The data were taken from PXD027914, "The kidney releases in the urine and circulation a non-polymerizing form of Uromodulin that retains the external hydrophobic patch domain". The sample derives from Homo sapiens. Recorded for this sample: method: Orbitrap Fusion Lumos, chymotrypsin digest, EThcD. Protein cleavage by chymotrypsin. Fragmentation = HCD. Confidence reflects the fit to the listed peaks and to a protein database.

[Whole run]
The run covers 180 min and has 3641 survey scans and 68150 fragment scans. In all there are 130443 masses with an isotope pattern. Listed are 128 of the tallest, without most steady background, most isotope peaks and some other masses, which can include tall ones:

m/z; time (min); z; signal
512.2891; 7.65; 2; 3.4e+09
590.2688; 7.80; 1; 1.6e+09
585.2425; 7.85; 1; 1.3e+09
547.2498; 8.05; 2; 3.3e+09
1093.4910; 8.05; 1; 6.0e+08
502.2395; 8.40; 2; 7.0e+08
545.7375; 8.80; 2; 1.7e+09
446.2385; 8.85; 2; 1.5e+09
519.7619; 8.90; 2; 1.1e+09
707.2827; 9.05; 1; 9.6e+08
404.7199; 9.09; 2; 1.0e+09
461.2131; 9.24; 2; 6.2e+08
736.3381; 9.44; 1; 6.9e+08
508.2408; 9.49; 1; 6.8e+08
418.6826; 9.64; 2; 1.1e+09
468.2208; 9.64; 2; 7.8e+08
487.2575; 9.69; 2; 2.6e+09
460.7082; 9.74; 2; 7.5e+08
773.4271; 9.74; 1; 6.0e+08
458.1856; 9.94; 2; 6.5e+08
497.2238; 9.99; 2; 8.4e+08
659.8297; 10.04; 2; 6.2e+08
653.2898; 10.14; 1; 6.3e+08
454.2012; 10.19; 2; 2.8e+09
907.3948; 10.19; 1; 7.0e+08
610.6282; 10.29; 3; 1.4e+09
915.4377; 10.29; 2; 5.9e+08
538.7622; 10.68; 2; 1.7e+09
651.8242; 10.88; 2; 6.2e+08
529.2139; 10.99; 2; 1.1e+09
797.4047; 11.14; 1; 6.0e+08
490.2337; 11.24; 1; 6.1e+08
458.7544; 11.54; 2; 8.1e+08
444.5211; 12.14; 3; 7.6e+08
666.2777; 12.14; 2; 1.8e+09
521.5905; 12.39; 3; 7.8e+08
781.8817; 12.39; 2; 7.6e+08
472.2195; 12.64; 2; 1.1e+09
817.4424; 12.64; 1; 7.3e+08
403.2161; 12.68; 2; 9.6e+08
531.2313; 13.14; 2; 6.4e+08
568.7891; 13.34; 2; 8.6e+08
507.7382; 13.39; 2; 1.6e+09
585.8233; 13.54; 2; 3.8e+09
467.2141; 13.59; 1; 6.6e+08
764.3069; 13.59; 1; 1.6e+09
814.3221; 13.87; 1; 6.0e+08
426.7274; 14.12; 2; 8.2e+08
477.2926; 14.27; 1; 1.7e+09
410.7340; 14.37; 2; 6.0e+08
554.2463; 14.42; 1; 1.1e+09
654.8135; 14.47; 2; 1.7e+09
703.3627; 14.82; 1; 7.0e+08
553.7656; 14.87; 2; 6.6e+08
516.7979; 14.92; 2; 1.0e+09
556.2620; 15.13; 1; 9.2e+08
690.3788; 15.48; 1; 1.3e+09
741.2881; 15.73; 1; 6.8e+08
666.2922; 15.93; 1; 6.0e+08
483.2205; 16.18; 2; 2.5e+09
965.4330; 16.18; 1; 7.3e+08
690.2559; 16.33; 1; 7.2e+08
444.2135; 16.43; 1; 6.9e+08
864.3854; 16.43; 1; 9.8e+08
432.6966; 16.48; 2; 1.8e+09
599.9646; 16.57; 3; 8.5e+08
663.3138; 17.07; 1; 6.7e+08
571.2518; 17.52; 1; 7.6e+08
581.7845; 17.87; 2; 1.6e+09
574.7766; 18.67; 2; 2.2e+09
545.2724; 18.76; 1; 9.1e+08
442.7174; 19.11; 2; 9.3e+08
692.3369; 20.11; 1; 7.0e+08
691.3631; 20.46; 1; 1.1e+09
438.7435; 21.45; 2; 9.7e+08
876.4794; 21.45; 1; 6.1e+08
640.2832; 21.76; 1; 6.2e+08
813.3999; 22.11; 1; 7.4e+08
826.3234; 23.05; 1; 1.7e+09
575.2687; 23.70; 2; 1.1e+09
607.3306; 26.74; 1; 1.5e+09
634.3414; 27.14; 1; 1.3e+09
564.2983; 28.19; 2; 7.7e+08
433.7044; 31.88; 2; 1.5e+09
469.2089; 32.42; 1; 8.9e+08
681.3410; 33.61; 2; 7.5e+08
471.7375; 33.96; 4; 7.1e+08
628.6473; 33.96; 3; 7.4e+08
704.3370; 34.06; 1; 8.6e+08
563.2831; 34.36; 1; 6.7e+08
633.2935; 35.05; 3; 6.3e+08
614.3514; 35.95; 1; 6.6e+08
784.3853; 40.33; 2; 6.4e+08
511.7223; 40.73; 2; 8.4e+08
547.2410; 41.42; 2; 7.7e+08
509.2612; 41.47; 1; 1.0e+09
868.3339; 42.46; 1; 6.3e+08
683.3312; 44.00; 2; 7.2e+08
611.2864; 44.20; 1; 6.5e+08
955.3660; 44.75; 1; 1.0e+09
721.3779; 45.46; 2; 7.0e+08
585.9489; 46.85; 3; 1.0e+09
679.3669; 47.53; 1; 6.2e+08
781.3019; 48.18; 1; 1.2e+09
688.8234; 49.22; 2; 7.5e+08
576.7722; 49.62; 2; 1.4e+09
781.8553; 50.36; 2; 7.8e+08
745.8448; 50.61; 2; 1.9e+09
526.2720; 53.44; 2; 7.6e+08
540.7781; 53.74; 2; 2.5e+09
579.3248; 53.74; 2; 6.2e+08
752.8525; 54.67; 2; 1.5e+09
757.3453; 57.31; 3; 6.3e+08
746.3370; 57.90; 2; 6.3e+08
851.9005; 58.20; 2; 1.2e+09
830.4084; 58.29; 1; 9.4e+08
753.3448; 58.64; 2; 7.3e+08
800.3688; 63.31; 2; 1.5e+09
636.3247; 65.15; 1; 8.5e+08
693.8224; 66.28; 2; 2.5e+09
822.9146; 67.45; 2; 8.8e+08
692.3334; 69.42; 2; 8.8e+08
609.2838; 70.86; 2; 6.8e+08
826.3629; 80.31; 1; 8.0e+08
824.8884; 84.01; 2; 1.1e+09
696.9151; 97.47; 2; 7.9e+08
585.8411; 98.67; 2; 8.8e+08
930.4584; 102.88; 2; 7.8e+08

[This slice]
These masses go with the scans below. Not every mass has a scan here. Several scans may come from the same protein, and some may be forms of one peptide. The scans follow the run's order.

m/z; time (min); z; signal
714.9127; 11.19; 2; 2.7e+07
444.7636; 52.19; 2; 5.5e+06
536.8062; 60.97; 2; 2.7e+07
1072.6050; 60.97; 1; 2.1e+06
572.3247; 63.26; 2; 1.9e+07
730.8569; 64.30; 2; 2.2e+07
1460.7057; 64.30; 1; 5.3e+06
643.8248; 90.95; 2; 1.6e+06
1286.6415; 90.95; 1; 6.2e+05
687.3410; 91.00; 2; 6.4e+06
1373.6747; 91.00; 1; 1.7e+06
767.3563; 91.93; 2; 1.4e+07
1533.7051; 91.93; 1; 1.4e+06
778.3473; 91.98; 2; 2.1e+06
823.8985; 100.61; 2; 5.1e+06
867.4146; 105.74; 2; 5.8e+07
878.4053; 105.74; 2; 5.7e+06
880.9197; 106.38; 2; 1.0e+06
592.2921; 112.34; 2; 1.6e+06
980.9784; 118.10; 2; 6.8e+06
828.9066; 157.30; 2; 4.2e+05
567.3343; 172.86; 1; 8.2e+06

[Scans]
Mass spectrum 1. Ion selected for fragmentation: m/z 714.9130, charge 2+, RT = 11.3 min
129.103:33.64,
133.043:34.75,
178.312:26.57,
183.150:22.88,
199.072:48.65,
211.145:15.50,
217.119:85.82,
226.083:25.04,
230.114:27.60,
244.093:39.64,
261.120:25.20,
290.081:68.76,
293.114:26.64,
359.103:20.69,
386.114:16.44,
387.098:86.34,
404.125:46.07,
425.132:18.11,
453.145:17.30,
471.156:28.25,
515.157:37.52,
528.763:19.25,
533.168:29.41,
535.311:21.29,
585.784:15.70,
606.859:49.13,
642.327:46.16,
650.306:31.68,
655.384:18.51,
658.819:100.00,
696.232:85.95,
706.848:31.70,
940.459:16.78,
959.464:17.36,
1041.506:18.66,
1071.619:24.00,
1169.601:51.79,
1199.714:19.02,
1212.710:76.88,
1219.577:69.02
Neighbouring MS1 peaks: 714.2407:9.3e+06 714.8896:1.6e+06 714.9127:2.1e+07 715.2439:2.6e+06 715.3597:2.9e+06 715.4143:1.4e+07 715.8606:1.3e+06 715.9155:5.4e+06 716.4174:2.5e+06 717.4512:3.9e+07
Matched peaks: 217.119 is y2, 1212.710 is b11, 606.859 is b11++, 230.114 is b2, 1071.619 is y10, 1199.714 is y11, 655.384 is b12++
Peptide: TQKTIDRLAGKPT
Match confidence: moderate, 75%
Source protein: a variant or close relative of Immunoglobulin heavy constant alpha 1 (IGHA1, P01876), if the peptide is right

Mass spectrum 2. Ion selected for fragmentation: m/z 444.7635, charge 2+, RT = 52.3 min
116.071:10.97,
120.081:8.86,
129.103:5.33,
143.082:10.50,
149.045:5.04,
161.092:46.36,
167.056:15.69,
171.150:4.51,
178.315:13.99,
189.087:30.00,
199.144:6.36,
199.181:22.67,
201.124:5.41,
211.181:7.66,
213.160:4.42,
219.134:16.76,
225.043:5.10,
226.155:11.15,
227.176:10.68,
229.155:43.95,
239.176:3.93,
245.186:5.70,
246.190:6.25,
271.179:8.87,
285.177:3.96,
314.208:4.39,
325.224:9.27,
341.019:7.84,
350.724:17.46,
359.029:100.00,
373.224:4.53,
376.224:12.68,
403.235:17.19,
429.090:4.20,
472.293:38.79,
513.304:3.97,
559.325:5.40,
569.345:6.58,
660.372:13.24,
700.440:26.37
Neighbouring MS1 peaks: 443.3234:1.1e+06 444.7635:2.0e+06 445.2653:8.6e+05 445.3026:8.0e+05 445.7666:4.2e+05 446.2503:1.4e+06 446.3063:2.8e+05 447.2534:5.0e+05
Matched peaks: 161.092 is a2, 229.155 is y2, 472.293 is PKVF internal, 189.087 is b2, 700.440 is y6, 350.724 is y6++, 660.372 is b6, 376.224 is y3, 325.224 is PKV internal, 120.081 is F immonium, 569.345 is PKVFP internal, 513.304 is b5
Peptide: TSPKVFPL
Match confidence: very weak, 35%
Source protein: Immunoglobulin heavy constant alpha 1 (IGHA1, P01876) (or a close relative), if the peptide is right

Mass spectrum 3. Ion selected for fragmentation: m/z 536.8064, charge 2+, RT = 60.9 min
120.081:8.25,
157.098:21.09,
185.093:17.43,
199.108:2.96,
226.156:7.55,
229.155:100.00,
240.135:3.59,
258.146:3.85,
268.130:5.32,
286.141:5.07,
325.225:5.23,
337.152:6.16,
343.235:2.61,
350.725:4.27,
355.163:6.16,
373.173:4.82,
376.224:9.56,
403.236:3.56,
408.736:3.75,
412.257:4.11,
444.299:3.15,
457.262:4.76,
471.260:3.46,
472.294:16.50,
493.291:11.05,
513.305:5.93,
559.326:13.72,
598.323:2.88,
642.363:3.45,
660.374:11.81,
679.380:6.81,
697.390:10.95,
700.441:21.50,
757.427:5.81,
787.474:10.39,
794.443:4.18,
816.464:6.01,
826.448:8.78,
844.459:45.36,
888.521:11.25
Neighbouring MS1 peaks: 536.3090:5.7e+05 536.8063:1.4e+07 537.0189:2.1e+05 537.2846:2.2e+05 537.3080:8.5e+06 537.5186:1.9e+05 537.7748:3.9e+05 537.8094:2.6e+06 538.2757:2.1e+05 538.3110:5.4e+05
Matched peaks: 229.155 is y2, 844.459 is b8, 700.441 is y6, 157.098 is a2, 185.093 is b2, 472.294 is PKVF internal, 888.521 is y8, 493.291 is y9++, 697.390 is b7, 787.474 is y7, 376.224 is y3, 826.448 is b8-H2O, 120.081 is F immonium, 226.156 is PK internal, 679.380 is b7-H2O, 355.163 is b4-H2O, 816.464 is a8, 268.130 is b3-H2O, 325.225 is PKV internal, 286.141 is b3, 373.173 is b4, 350.725 is y6++, 412.257 is SPKV internal, 258.146 is a3, 471.260 is b9++, 199.108 is PT internal, 598.323 is b6
Peptide: SPTSPKVFPL
Match confidence: very strong, 99%
Source protein: Immunoglobulin heavy constant alpha 1 (IGHA1, P01876) (or a close relative)

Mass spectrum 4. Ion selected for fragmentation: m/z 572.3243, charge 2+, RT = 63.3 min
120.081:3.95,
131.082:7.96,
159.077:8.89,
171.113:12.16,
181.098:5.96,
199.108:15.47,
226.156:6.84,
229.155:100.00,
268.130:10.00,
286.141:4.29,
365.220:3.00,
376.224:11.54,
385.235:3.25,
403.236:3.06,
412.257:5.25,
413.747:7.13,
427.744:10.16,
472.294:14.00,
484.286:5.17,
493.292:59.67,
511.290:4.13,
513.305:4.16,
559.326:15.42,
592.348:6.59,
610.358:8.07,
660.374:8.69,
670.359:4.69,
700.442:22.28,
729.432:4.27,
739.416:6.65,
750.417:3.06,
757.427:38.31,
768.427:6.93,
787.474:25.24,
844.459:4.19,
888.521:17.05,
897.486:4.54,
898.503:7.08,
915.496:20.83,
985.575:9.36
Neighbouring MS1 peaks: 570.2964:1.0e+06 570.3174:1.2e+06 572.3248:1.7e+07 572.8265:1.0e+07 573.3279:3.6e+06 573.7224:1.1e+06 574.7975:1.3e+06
Against scan 3, this peptide measures about 71.04 Da heavier. Recurring here: that scan's y2, y3, y6, y7, y8 and y9++. Moved by the same mass: that scan's b7 to 768.427 (b8 here), b8 to 915.496 (b9 here).
Matched peaks: 229.155 is y2, 493.292 is y9++, 787.474 is y7, 700.442 is y6, 915.496 is b9, 888.521 is y8, 199.108 is PT internal, 472.294 is PKVF internal, 171.113 is PT-CO internal, 376.224 is y3, 268.130 is SPT-H2O internal, 985.575 is y9, 159.077 is b2, 610.358 is PTSPKV internal, 131.082 is a2, 768.427 is b8, 226.156 is PK internal, 181.098 is PT-H2O internal, 412.257 is SPKV internal, 484.286 is y9-H2O++, 897.486 is b9-H2O, 286.141 is SPT internal, 511.290 is PTSPK internal, 120.081 is F immonium, 385.235 is y7-H2O++, 750.417 is b8-H2O
Peptide: ASPTSPKVFPL
Match confidence: very strong, 99%
Source protein: Immunoglobulin heavy constant alpha 1 (IGHA1, P01876) (or a close relative)

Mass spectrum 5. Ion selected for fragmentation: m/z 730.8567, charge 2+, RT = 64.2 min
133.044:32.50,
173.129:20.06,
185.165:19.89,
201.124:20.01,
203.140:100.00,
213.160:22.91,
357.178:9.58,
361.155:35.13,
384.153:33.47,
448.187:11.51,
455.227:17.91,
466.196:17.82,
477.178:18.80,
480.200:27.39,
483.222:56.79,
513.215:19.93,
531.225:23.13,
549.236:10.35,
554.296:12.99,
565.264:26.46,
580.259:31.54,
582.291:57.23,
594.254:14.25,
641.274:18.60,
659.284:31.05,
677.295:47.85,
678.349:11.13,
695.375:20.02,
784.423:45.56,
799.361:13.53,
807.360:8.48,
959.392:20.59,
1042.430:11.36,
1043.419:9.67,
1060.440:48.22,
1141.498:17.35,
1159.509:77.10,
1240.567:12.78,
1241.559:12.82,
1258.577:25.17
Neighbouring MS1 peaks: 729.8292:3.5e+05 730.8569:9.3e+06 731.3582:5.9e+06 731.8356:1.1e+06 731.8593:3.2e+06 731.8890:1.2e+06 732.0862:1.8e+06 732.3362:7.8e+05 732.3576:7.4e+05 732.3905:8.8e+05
Matched peaks: 203.140 is y2, 1159.509 is b11, 582.291 is PDGNVV internal, 483.222 is PDGNV internal, 1060.440 is b10, 677.295 is b6, 784.423 is y8, 361.155 is b3, 384.153 is PDGN internal, 133.044 is C(cam) immonium, 659.284 is b6-H2O, 1258.577 is b12, 531.225 is b5-H2O, 213.160 is VI internal, 173.129 is a2, 201.124 is b2, 185.165 is VI-CO internal, 477.178 is C[Carbamidomethyl]STQ internal, 1141.498 is b11-H2O, 1241.559 is b12-NH3, 1240.567 is b12-H2O, 448.187 is b4, 1042.430 is b10-H2O, 549.236 is b5, 1043.419 is b10-NH3
Peptide: SLC[Carbamidomethyl]STQPDGNVVIA
Match confidence: very strong, 99%
Source protein: Immunoglobulin heavy constant alpha 1 (IGHA1, P01876)

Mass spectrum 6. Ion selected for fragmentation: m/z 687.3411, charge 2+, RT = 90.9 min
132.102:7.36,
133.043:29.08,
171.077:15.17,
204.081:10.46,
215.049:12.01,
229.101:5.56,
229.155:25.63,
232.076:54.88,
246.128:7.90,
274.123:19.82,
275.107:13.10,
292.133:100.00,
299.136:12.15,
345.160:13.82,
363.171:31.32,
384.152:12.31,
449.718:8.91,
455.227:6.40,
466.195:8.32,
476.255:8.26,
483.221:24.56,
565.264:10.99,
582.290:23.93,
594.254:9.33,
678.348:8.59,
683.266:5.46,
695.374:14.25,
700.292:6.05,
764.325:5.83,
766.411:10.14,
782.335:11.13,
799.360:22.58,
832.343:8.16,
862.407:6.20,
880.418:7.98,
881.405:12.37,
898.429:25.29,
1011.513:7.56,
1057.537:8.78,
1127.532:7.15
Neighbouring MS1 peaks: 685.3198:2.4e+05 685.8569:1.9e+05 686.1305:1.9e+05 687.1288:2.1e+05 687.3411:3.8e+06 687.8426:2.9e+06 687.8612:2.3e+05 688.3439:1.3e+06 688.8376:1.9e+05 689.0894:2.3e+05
Matched peaks: 292.133 is y2, 232.076 is AC[Carbamidomethyl] internal, 363.171 is y3, 133.043 is C(cam) immonium, 898.429 is b9, 483.221 is PDGNV internal, 582.290 is PDGNVV internal, 799.360 is b8, 274.123 is y2-H2O, 171.077 is b2-H2O, 345.160 is y3-H2O, 881.405 is b9-NH3, 384.152 is PDGN internal, 299.136 is b3-H2O, 782.335 is b8-NH3, 204.081 is AC[Carbamidomethyl]-CO internal, 1057.537 is y10, 476.255 is y4, 880.418 is b9-H2O, 1011.513 is b10, 132.102 is y1, 700.292 is b7, 683.266 is b7-NH3
Peptide: STQPDGNVVIAC[Carbamidomethyl]L
Match confidence: very strong, 99%
Source protein: Immunoglobulin heavy constant alpha 1 (IGHA1, P01876)

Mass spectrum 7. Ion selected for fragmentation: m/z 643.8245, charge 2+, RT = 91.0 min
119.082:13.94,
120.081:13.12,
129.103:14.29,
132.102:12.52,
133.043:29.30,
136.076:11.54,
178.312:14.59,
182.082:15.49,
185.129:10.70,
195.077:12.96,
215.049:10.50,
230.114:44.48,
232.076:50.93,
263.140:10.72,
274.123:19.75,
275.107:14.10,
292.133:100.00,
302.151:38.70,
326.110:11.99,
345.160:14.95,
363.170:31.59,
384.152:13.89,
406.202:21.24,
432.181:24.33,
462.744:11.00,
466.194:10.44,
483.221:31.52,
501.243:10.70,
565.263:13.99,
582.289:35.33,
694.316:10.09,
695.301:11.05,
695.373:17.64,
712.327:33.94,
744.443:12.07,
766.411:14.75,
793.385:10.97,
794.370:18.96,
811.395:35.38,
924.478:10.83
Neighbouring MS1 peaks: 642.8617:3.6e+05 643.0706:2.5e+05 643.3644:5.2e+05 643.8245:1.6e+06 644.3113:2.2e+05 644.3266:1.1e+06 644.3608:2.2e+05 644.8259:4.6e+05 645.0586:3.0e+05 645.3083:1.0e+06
Against scan 6, this peptide measures about 87.03 Da lighter. The peaks in common include that scan's y1, y2 and y3. Moved by the same mass: scan 6's b8 to 712.327 (b7 here), b9 to 811.395 (b8 here), b10 to 924.478 (b9 here).
Matched peaks: 292.133 is y2, 230.114 is b2, 811.395 is b8, 582.289 is PDGNVV internal, 712.327 is b7, 363.170 is y3, 483.221 is PDGNV internal, 133.043 is C(cam) immonium, 274.123 is y2-H2O, 794.370 is b8-NH3, 345.160 is y3-H2O, 384.152 is PDGN internal, 132.102 is y1, 695.301 is b7-NH3, 793.385 is b8-H2O, 924.478 is b9, 694.316 is b7-H2O
Peptide: TQPDGNVVIAC[Carbamidomethyl]L
Match confidence: very strong, 99%
Source protein: Immunoglobulin heavy constant alpha 1 (IGHA1, P01876)

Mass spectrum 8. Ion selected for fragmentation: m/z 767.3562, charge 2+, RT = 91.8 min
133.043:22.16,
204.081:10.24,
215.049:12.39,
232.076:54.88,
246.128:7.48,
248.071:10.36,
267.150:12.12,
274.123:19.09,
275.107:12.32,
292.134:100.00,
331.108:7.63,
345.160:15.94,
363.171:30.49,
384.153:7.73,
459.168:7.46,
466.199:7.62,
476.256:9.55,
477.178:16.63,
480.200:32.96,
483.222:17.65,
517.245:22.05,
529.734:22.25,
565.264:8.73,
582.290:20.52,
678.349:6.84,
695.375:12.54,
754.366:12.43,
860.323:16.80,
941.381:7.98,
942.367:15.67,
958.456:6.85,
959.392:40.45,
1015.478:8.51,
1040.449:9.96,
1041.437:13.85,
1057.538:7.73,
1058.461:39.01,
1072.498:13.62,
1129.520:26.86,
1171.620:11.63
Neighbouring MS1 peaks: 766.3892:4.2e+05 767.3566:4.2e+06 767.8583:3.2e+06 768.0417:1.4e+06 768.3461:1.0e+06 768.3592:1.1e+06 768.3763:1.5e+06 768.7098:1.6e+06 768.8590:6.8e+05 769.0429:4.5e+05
Relative to scan 6, the neutral mass is about 160.03 Da heavier. Recurring here: that scan's y2, y3, y4 and y10. Moved by the same mass: that scan's b7 to 860.323 (b8 here), b8 to 959.392 (b9 here), b9 to 1058.461 (b10 here).
Matched peaks: 292.134 is y2, 232.076 is AC[Carbamidomethyl] internal, 959.392 is b9, 1058.461 is b10, 363.171 is y3, 133.043 is a1, 582.290 is PDGNVV internal, 274.123 is y2-H2O, 483.222 is PDGNV internal, 860.323 is b8, 477.178 is b4, 345.160 is y3-H2O, 942.367 is b9-NH3, 1041.437 is b10-NH3, 248.071 is b2, 204.081 is AC[Carbamidomethyl]-CO internal, 1040.449 is b10-H2O, 476.256 is y4, 941.381 is b9-H2O, 384.153 is PDGN internal, 1057.538 is y10, 331.108 is b3-H2O, 459.168 is b4-H2O
Peptide: C[Carbamidomethyl]STQPDGNVVIAC[Carbamidomethyl]L
Match confidence: very strong, 99%
Source protein: Immunoglobulin heavy constant alpha 1 (IGHA1, P01876)

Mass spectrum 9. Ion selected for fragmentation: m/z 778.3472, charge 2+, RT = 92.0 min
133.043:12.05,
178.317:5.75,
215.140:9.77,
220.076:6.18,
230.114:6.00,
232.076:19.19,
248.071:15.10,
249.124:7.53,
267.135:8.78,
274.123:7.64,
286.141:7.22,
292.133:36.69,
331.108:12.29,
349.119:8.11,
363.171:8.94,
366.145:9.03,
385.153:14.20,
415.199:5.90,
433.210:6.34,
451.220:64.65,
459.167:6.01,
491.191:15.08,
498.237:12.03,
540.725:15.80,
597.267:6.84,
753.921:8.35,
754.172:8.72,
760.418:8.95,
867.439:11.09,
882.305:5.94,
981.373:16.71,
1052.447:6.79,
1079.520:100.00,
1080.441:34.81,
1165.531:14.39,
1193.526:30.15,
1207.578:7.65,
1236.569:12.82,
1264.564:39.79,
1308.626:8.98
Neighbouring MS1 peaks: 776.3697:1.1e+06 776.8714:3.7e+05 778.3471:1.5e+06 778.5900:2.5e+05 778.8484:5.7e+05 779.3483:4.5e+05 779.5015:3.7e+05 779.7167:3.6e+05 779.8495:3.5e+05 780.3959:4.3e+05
Against scan 8, this peptide measures about 21.98 Da heavier. Shared peaks include scan 8's b2, y2 and y3. Shifted by that mass: that scan's b8 to 882.305, b9 to 981.373, b10 to 1080.441, y10 to 1079.520.
Matched peaks: 1079.520 is y10, 1264.564 is b12, 292.133 is y2, 1080.441 is b10, 1193.526 is b11, 232.076 is AC[Carbamidomethyl] internal, 981.373 is b9, 248.071 is b2, 1165.531 is a11, 1236.569 is a12, 331.108 is b3-H2O, 133.043 is a1, 1308.626 is y12, 363.171 is y3, 349.119 is b3, 1207.578 is y11, 274.123 is y2-H2O, 1052.447 is a10, 220.076 is a2, 459.167 is b4-H2O, 230.114 is TQ internal, 882.305 is b8
Peptide: C[Carbamidomethyl]STQPDGNVVIAC[Carbamidomethyl]L + a sodium ion in place of a proton (+21.982 Da) (site open)
Match confidence: strong, 90%
Source protein: Immunoglobulin heavy constant alpha 1 (IGHA1, P01876)

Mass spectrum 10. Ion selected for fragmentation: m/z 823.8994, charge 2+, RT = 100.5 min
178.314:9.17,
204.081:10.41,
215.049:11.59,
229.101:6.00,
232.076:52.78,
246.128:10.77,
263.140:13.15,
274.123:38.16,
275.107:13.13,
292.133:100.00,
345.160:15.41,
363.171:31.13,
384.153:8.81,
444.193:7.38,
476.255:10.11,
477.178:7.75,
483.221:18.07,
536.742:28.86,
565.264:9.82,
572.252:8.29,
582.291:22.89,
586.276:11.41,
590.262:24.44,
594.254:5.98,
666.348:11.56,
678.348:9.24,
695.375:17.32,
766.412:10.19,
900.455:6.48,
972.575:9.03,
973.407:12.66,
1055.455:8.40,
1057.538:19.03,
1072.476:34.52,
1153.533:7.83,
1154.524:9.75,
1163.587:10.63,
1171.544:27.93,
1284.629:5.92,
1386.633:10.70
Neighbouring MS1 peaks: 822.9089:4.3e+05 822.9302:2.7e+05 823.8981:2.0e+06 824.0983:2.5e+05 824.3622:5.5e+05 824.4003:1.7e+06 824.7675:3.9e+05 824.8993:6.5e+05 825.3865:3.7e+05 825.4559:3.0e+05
Relative to scan 8, the neutral mass is about 113.09 Da heavier. Shared peaks include that scan's y2, y3, y4 and y10. Moved by the same mass: scan 8's b4 to 590.262 (b5 here), b8 to 973.407 (b9 here), b9 to 1072.476 (b10 here), b10 to 1171.544 (b11 here).
Matched peaks: 292.133 is y2, 232.076 is AC[Carbamidomethyl] internal, 274.123 is b2, 1072.476 is b10, 363.171 is y3, 1171.544 is b11, 590.262 is b5, 582.291 is PDGNVV internal, 1057.538 is y10, 483.221 is PDGNV internal, 345.160 is y3-H2O, 973.407 is b9, 246.128 is a2, 204.081 is AC[Carbamidomethyl]-CO internal, 476.255 is y4, 1154.524 is b11-NH3, 384.153 is PDGN internal, 1055.455 is b10-NH3, 572.252 is b5-H2O, 1153.533 is b11-H2O, 477.178 is C[Carbamidomethyl]STQ internal, 444.193 is b4-H2O, 1284.629 is b12
Peptide: LC[Carbamidomethyl]STQPDGNVVIAC[Carbamidomethyl]L
Match confidence: very strong, 99%
Source protein: Immunoglobulin heavy constant alpha 1 (IGHA1, P01876)

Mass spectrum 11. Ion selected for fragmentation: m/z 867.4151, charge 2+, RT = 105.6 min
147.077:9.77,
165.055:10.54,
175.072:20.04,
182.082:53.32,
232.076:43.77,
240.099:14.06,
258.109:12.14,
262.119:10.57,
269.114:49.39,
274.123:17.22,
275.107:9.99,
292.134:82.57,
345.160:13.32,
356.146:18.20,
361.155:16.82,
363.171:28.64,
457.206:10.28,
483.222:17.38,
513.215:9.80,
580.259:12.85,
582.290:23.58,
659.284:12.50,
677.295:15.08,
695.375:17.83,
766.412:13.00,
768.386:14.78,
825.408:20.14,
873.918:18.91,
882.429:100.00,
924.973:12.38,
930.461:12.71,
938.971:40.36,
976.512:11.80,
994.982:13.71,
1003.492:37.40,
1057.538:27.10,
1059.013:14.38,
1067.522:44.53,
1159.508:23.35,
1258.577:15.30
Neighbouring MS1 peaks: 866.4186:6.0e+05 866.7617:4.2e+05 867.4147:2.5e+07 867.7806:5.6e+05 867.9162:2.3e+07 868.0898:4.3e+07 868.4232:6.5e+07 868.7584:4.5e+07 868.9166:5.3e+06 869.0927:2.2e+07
Against scan 10, the neutral mass is about 87.03 Da heavier. The peaks in common include that scan's y2, y3 and y10. Moved by the same mass: scan 10's b2 to 361.155 (b3 here), b5 to 677.295 (b6 here), b10 to 1159.508 (b11 here), b11 to 1258.577 (b12 here).
Matched peaks: 292.134 is y2, 363.171 is y3, 1057.538 is y10, 582.290 is PDGNVV internal, 1159.508 is b11, 483.222 is PDGNV internal, 274.123 is y2-H2O, 361.155 is b3, 1258.577 is b12, 677.295 is b6, 345.160 is y3-H2O, 659.284 is b6-H2O
Peptide: SLC[Carbamidomethyl]STQPDGNVVIAC[Carbamidomethyl]L
Match confidence: strong, 90%
Source protein: Immunoglobulin heavy constant alpha 1 (IGHA1, P01876)

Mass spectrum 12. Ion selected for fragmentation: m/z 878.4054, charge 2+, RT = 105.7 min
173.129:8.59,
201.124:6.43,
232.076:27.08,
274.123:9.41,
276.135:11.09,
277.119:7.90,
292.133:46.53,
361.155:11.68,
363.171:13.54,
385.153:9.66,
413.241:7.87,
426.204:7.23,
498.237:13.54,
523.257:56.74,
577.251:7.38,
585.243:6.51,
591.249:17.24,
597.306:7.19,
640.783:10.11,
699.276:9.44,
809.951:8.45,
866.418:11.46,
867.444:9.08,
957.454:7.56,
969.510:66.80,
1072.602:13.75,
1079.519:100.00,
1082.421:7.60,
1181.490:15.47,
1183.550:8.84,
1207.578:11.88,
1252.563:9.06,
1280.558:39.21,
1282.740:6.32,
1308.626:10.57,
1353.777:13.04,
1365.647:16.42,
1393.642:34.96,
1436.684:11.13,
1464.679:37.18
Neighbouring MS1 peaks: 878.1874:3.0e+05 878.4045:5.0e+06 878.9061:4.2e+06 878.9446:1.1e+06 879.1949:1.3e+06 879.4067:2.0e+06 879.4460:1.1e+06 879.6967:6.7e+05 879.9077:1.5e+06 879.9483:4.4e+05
Against scan 11, the neutral mass is about 21.98 Da heavier. Recurring here: scan 11's b3, y2 and y3. Shifted by that mass: scan 11's b11 to 1181.490, b12 to 1280.558, y10 to 1079.519.
Matched peaks: 1079.519 is y10, 292.133 is y2, 1280.558 is b12, 1464.679 is b14, 1393.642 is b13, 232.076 is AC[Carbamidomethyl] internal, 1365.647 is a13, 1181.490 is b11, 363.171 is y3, 1207.578 is y11, 361.155 is b3, 1436.684 is a14, 1308.626 is y12, 274.123 is y2-H2O, 1252.563 is a12, 173.129 is a2, 1082.421 is b10, 201.124 is b2
Peptide: SLC[Carbamidomethyl]STQPDGNVVIAC[Carbamidomethyl]L plus a sodium ion in place of a proton (+21.982 Da), site not determined
Match confidence: strong, 90%
Source protein: Immunoglobulin heavy constant alpha 1 (IGHA1, P01876)

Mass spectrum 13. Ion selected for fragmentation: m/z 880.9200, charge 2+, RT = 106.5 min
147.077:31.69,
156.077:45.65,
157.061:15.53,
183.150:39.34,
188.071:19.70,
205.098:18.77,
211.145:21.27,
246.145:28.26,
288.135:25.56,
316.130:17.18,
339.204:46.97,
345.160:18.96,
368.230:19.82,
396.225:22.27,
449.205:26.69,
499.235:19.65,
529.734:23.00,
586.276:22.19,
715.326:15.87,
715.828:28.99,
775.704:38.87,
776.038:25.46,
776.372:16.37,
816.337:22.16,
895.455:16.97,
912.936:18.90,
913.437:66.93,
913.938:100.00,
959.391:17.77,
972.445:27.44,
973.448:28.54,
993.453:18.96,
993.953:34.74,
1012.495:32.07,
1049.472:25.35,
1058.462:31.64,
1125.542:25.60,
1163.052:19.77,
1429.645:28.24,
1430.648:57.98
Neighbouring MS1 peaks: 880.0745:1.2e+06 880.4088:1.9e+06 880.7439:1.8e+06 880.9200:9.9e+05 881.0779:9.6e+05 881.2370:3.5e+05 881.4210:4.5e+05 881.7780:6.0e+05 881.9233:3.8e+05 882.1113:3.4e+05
Matched peaks: 147.077 is y1, 1058.462 is b10, 246.145 is y2, 959.391 is b9
Peptide: C[Carbamidomethyl]STQPDGNVVIAC[Carbamidomethyl]LVQ
Match confidence: moderate, 80%
Source protein: Immunoglobulin heavy constant alpha 1 (IGHA1, P01876), if the peptide is right

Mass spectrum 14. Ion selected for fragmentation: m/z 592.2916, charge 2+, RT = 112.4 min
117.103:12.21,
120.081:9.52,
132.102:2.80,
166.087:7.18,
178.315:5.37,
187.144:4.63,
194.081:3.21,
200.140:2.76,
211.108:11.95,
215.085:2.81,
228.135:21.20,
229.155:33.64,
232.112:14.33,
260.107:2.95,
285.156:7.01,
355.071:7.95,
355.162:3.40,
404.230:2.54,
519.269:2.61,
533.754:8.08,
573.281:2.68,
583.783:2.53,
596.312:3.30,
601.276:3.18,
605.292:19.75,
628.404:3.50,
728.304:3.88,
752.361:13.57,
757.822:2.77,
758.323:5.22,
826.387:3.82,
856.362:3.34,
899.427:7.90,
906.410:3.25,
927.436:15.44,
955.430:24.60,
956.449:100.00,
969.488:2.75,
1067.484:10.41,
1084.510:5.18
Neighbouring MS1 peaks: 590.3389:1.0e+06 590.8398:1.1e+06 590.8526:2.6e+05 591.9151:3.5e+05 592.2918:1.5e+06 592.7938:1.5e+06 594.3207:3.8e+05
Matched peaks: 956.449 is y8, 229.155 is y2, 955.430 is b8, 228.135 is b2, 605.292 is y5, 927.436 is a8, 752.361 is y6, 211.108 is b2-NH3, 1067.484 is y9-NH3, 120.081 is F immonium, 899.427 is y7, 285.156 is b3, 1084.510 is y9, 132.102 is y1, 200.140 is a2, 583.783 is p-NH3++
Peptide: VQGFFPQEPL + a sodium ion in place of a proton (+21.982 Da) (site open)
Match confidence: strong, 90%
Source protein: Immunoglobulin heavy constant alpha 1 (IGHA1, P01876) (or a close relative)

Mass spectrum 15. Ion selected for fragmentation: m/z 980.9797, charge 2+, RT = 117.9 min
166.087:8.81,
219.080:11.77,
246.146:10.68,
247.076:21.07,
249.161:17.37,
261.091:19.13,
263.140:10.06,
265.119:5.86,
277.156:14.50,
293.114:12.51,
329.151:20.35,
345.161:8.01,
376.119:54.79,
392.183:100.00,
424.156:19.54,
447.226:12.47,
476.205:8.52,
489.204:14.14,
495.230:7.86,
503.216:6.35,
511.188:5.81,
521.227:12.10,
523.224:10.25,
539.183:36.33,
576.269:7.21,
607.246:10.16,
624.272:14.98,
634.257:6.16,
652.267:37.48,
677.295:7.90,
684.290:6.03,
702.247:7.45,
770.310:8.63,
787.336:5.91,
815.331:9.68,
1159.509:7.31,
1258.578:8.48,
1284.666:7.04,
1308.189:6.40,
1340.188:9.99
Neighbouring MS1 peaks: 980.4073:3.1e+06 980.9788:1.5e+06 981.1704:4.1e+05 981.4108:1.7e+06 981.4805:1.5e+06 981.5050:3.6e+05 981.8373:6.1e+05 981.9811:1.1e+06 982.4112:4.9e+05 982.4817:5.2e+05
Against scan 11, this peptide measures about 227.13 Da heavier. Recurring here: that scan's b6, b11 and b12. Shifted by that mass: scan 11's y10 to 1284.666 (y12 here).
Matched peaks: 246.146 is y2, 1258.578 is b12, 677.295 is b6, 1159.509 is b11, 1284.666 is y12
Peptide: SLC[Carbamidomethyl]STQPDGNVVIAC[Carbamidomethyl]LVQ
Match confidence: weak, 60%
Source protein: Immunoglobulin heavy constant alpha 1 (IGHA1, P01876), if the peptide is right

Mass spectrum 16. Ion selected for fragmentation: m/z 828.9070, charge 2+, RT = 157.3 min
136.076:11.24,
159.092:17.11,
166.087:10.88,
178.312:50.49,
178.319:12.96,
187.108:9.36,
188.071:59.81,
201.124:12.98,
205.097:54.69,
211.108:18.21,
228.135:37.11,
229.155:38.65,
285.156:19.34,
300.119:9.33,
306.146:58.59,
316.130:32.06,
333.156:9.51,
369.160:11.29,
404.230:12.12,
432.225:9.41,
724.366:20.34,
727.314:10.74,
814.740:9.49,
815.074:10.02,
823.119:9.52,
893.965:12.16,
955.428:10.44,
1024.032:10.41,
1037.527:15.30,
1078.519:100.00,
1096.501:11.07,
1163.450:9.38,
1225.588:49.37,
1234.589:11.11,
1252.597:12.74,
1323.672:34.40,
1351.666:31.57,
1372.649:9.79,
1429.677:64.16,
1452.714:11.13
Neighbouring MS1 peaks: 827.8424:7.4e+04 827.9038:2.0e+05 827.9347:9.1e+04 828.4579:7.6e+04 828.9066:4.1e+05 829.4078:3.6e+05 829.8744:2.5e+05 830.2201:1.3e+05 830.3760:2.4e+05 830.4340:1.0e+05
Relative to scan 14, the neutral mass is about 473.23 Da heavier. Shared peaks include that scan's b2, b3 and b8. Moved by the same mass: scan 14's y5 to 1078.519 (y9 here), y6 to 1225.588 (y10 here), y7 to 1372.649 (y11 here), y8 to 1429.677 (y12 here).
Matched peaks: 1078.519 is y9, 1429.677 is y12, 306.146 is y2, 205.097 is y1, 1225.588 is y10, 228.135 is b2, 1323.672 is a12, 1351.666 is b12, 285.156 is b3, 211.108 is b2-NH3, 159.092 is W immonium, 201.124 is LS internal, 1252.597 is b11, 404.230 is a4, 1452.714 is b13, 1234.589 is b11-H2O, 955.428 is b8, 1372.649 is y11, 333.156 is QGF internal, 432.225 is b4, 187.108 is SV internal
Peptide: VQGFFPQEPLSVTW, carrying a sodium ion in place of a proton (+21.982 Da) at an undetermined site
Match confidence: strong, 90%
Source protein: Immunoglobulin heavy constant alpha 1 (IGHA1, P01876) (or a close relative)

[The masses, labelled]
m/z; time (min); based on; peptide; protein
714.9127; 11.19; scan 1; TQKTIDRLAGKPT (uncertain); a variant or close relative of IGHA1, if the peptide is right
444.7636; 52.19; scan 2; TSPKVFPL (only a guess); IGHA1 (or a close relative), if the peptide is right
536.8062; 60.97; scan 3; SPTSPKVFPL; IGHA1 (or a close relative)
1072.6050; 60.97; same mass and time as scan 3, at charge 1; SPTSPKVFPL; IGHA1 (or a close relative)
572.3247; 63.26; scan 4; ASPTSPKVFPL; IGHA1 (or a close relative)
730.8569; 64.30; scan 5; SLC[Carbamidomethyl]STQPDGNVVIA; IGHA1
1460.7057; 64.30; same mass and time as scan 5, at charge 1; SLC[Carbamidomethyl]STQPDGNVVIA; IGHA1
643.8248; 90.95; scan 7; TQPDGNVVIAC[Carbamidomethyl]L; IGHA1
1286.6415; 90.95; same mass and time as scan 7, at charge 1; TQPDGNVVIAC[Carbamidomethyl]L; IGHA1
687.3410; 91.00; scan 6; STQPDGNVVIAC[Carbamidomethyl]L; IGHA1
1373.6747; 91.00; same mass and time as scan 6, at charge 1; STQPDGNVVIAC[Carbamidomethyl]L; IGHA1
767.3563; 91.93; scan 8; C[Carbamidomethyl]STQPDGNVVIAC[Carbamidomethyl]L; IGHA1
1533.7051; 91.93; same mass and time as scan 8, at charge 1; C[Carbamidomethyl]STQPDGNVVIAC[Carbamidomethyl]L; IGHA1
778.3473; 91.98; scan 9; C[Carbamidomethyl]STQPDGNVVIAC[Carbamidomethyl]L with a sodium ion in place of a proton (+21.982 Da) (unlocalised); IGHA1
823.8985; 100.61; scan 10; LC[Carbamidomethyl]STQPDGNVVIAC[Carbamidomethyl]L; IGHA1
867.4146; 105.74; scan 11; SLC[Carbamidomethyl]STQPDGNVVIAC[Carbamidomethyl]L; IGHA1
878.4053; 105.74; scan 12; SLC[Carbamidomethyl]STQPDGNVVIAC[Carbamidomethyl]L + a sodium ion in place of a proton (+21.982 Da) (site open); IGHA1
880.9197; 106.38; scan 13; C[Carbamidomethyl]STQPDGNVVIAC[Carbamidomethyl]LVQ (uncertain); IGHA1, if the peptide is right
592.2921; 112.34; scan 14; VQGFFPQEPL, carrying a sodium ion in place of a proton (+21.982 Da) at an undetermined site; IGHA1 (or a close relative)
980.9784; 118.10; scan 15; SLC[Carbamidomethyl]STQPDGNVVIAC[Carbamidomethyl]LVQ (uncertain); IGHA1, if the peptide is right
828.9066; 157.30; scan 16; VQGFFPQEPLSVTW and a sodium ion in place of a proton (+21.982 Da), position not fixed by the fragments; IGHA1 (or a close relative)
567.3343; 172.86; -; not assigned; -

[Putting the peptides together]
- Scans 3, 4, 5, 6, 7, 8, 9, 10, 11, 12, 14 and 16: 10 peptides of Immunoglobulin heavy constant alpha 1 (IGHA1, P01876). These scans cover residues 1-41 of its 398 residues. 4 of the peptides could also come from a close relative. Scans 1, 2, 13 and 15 may belong here too.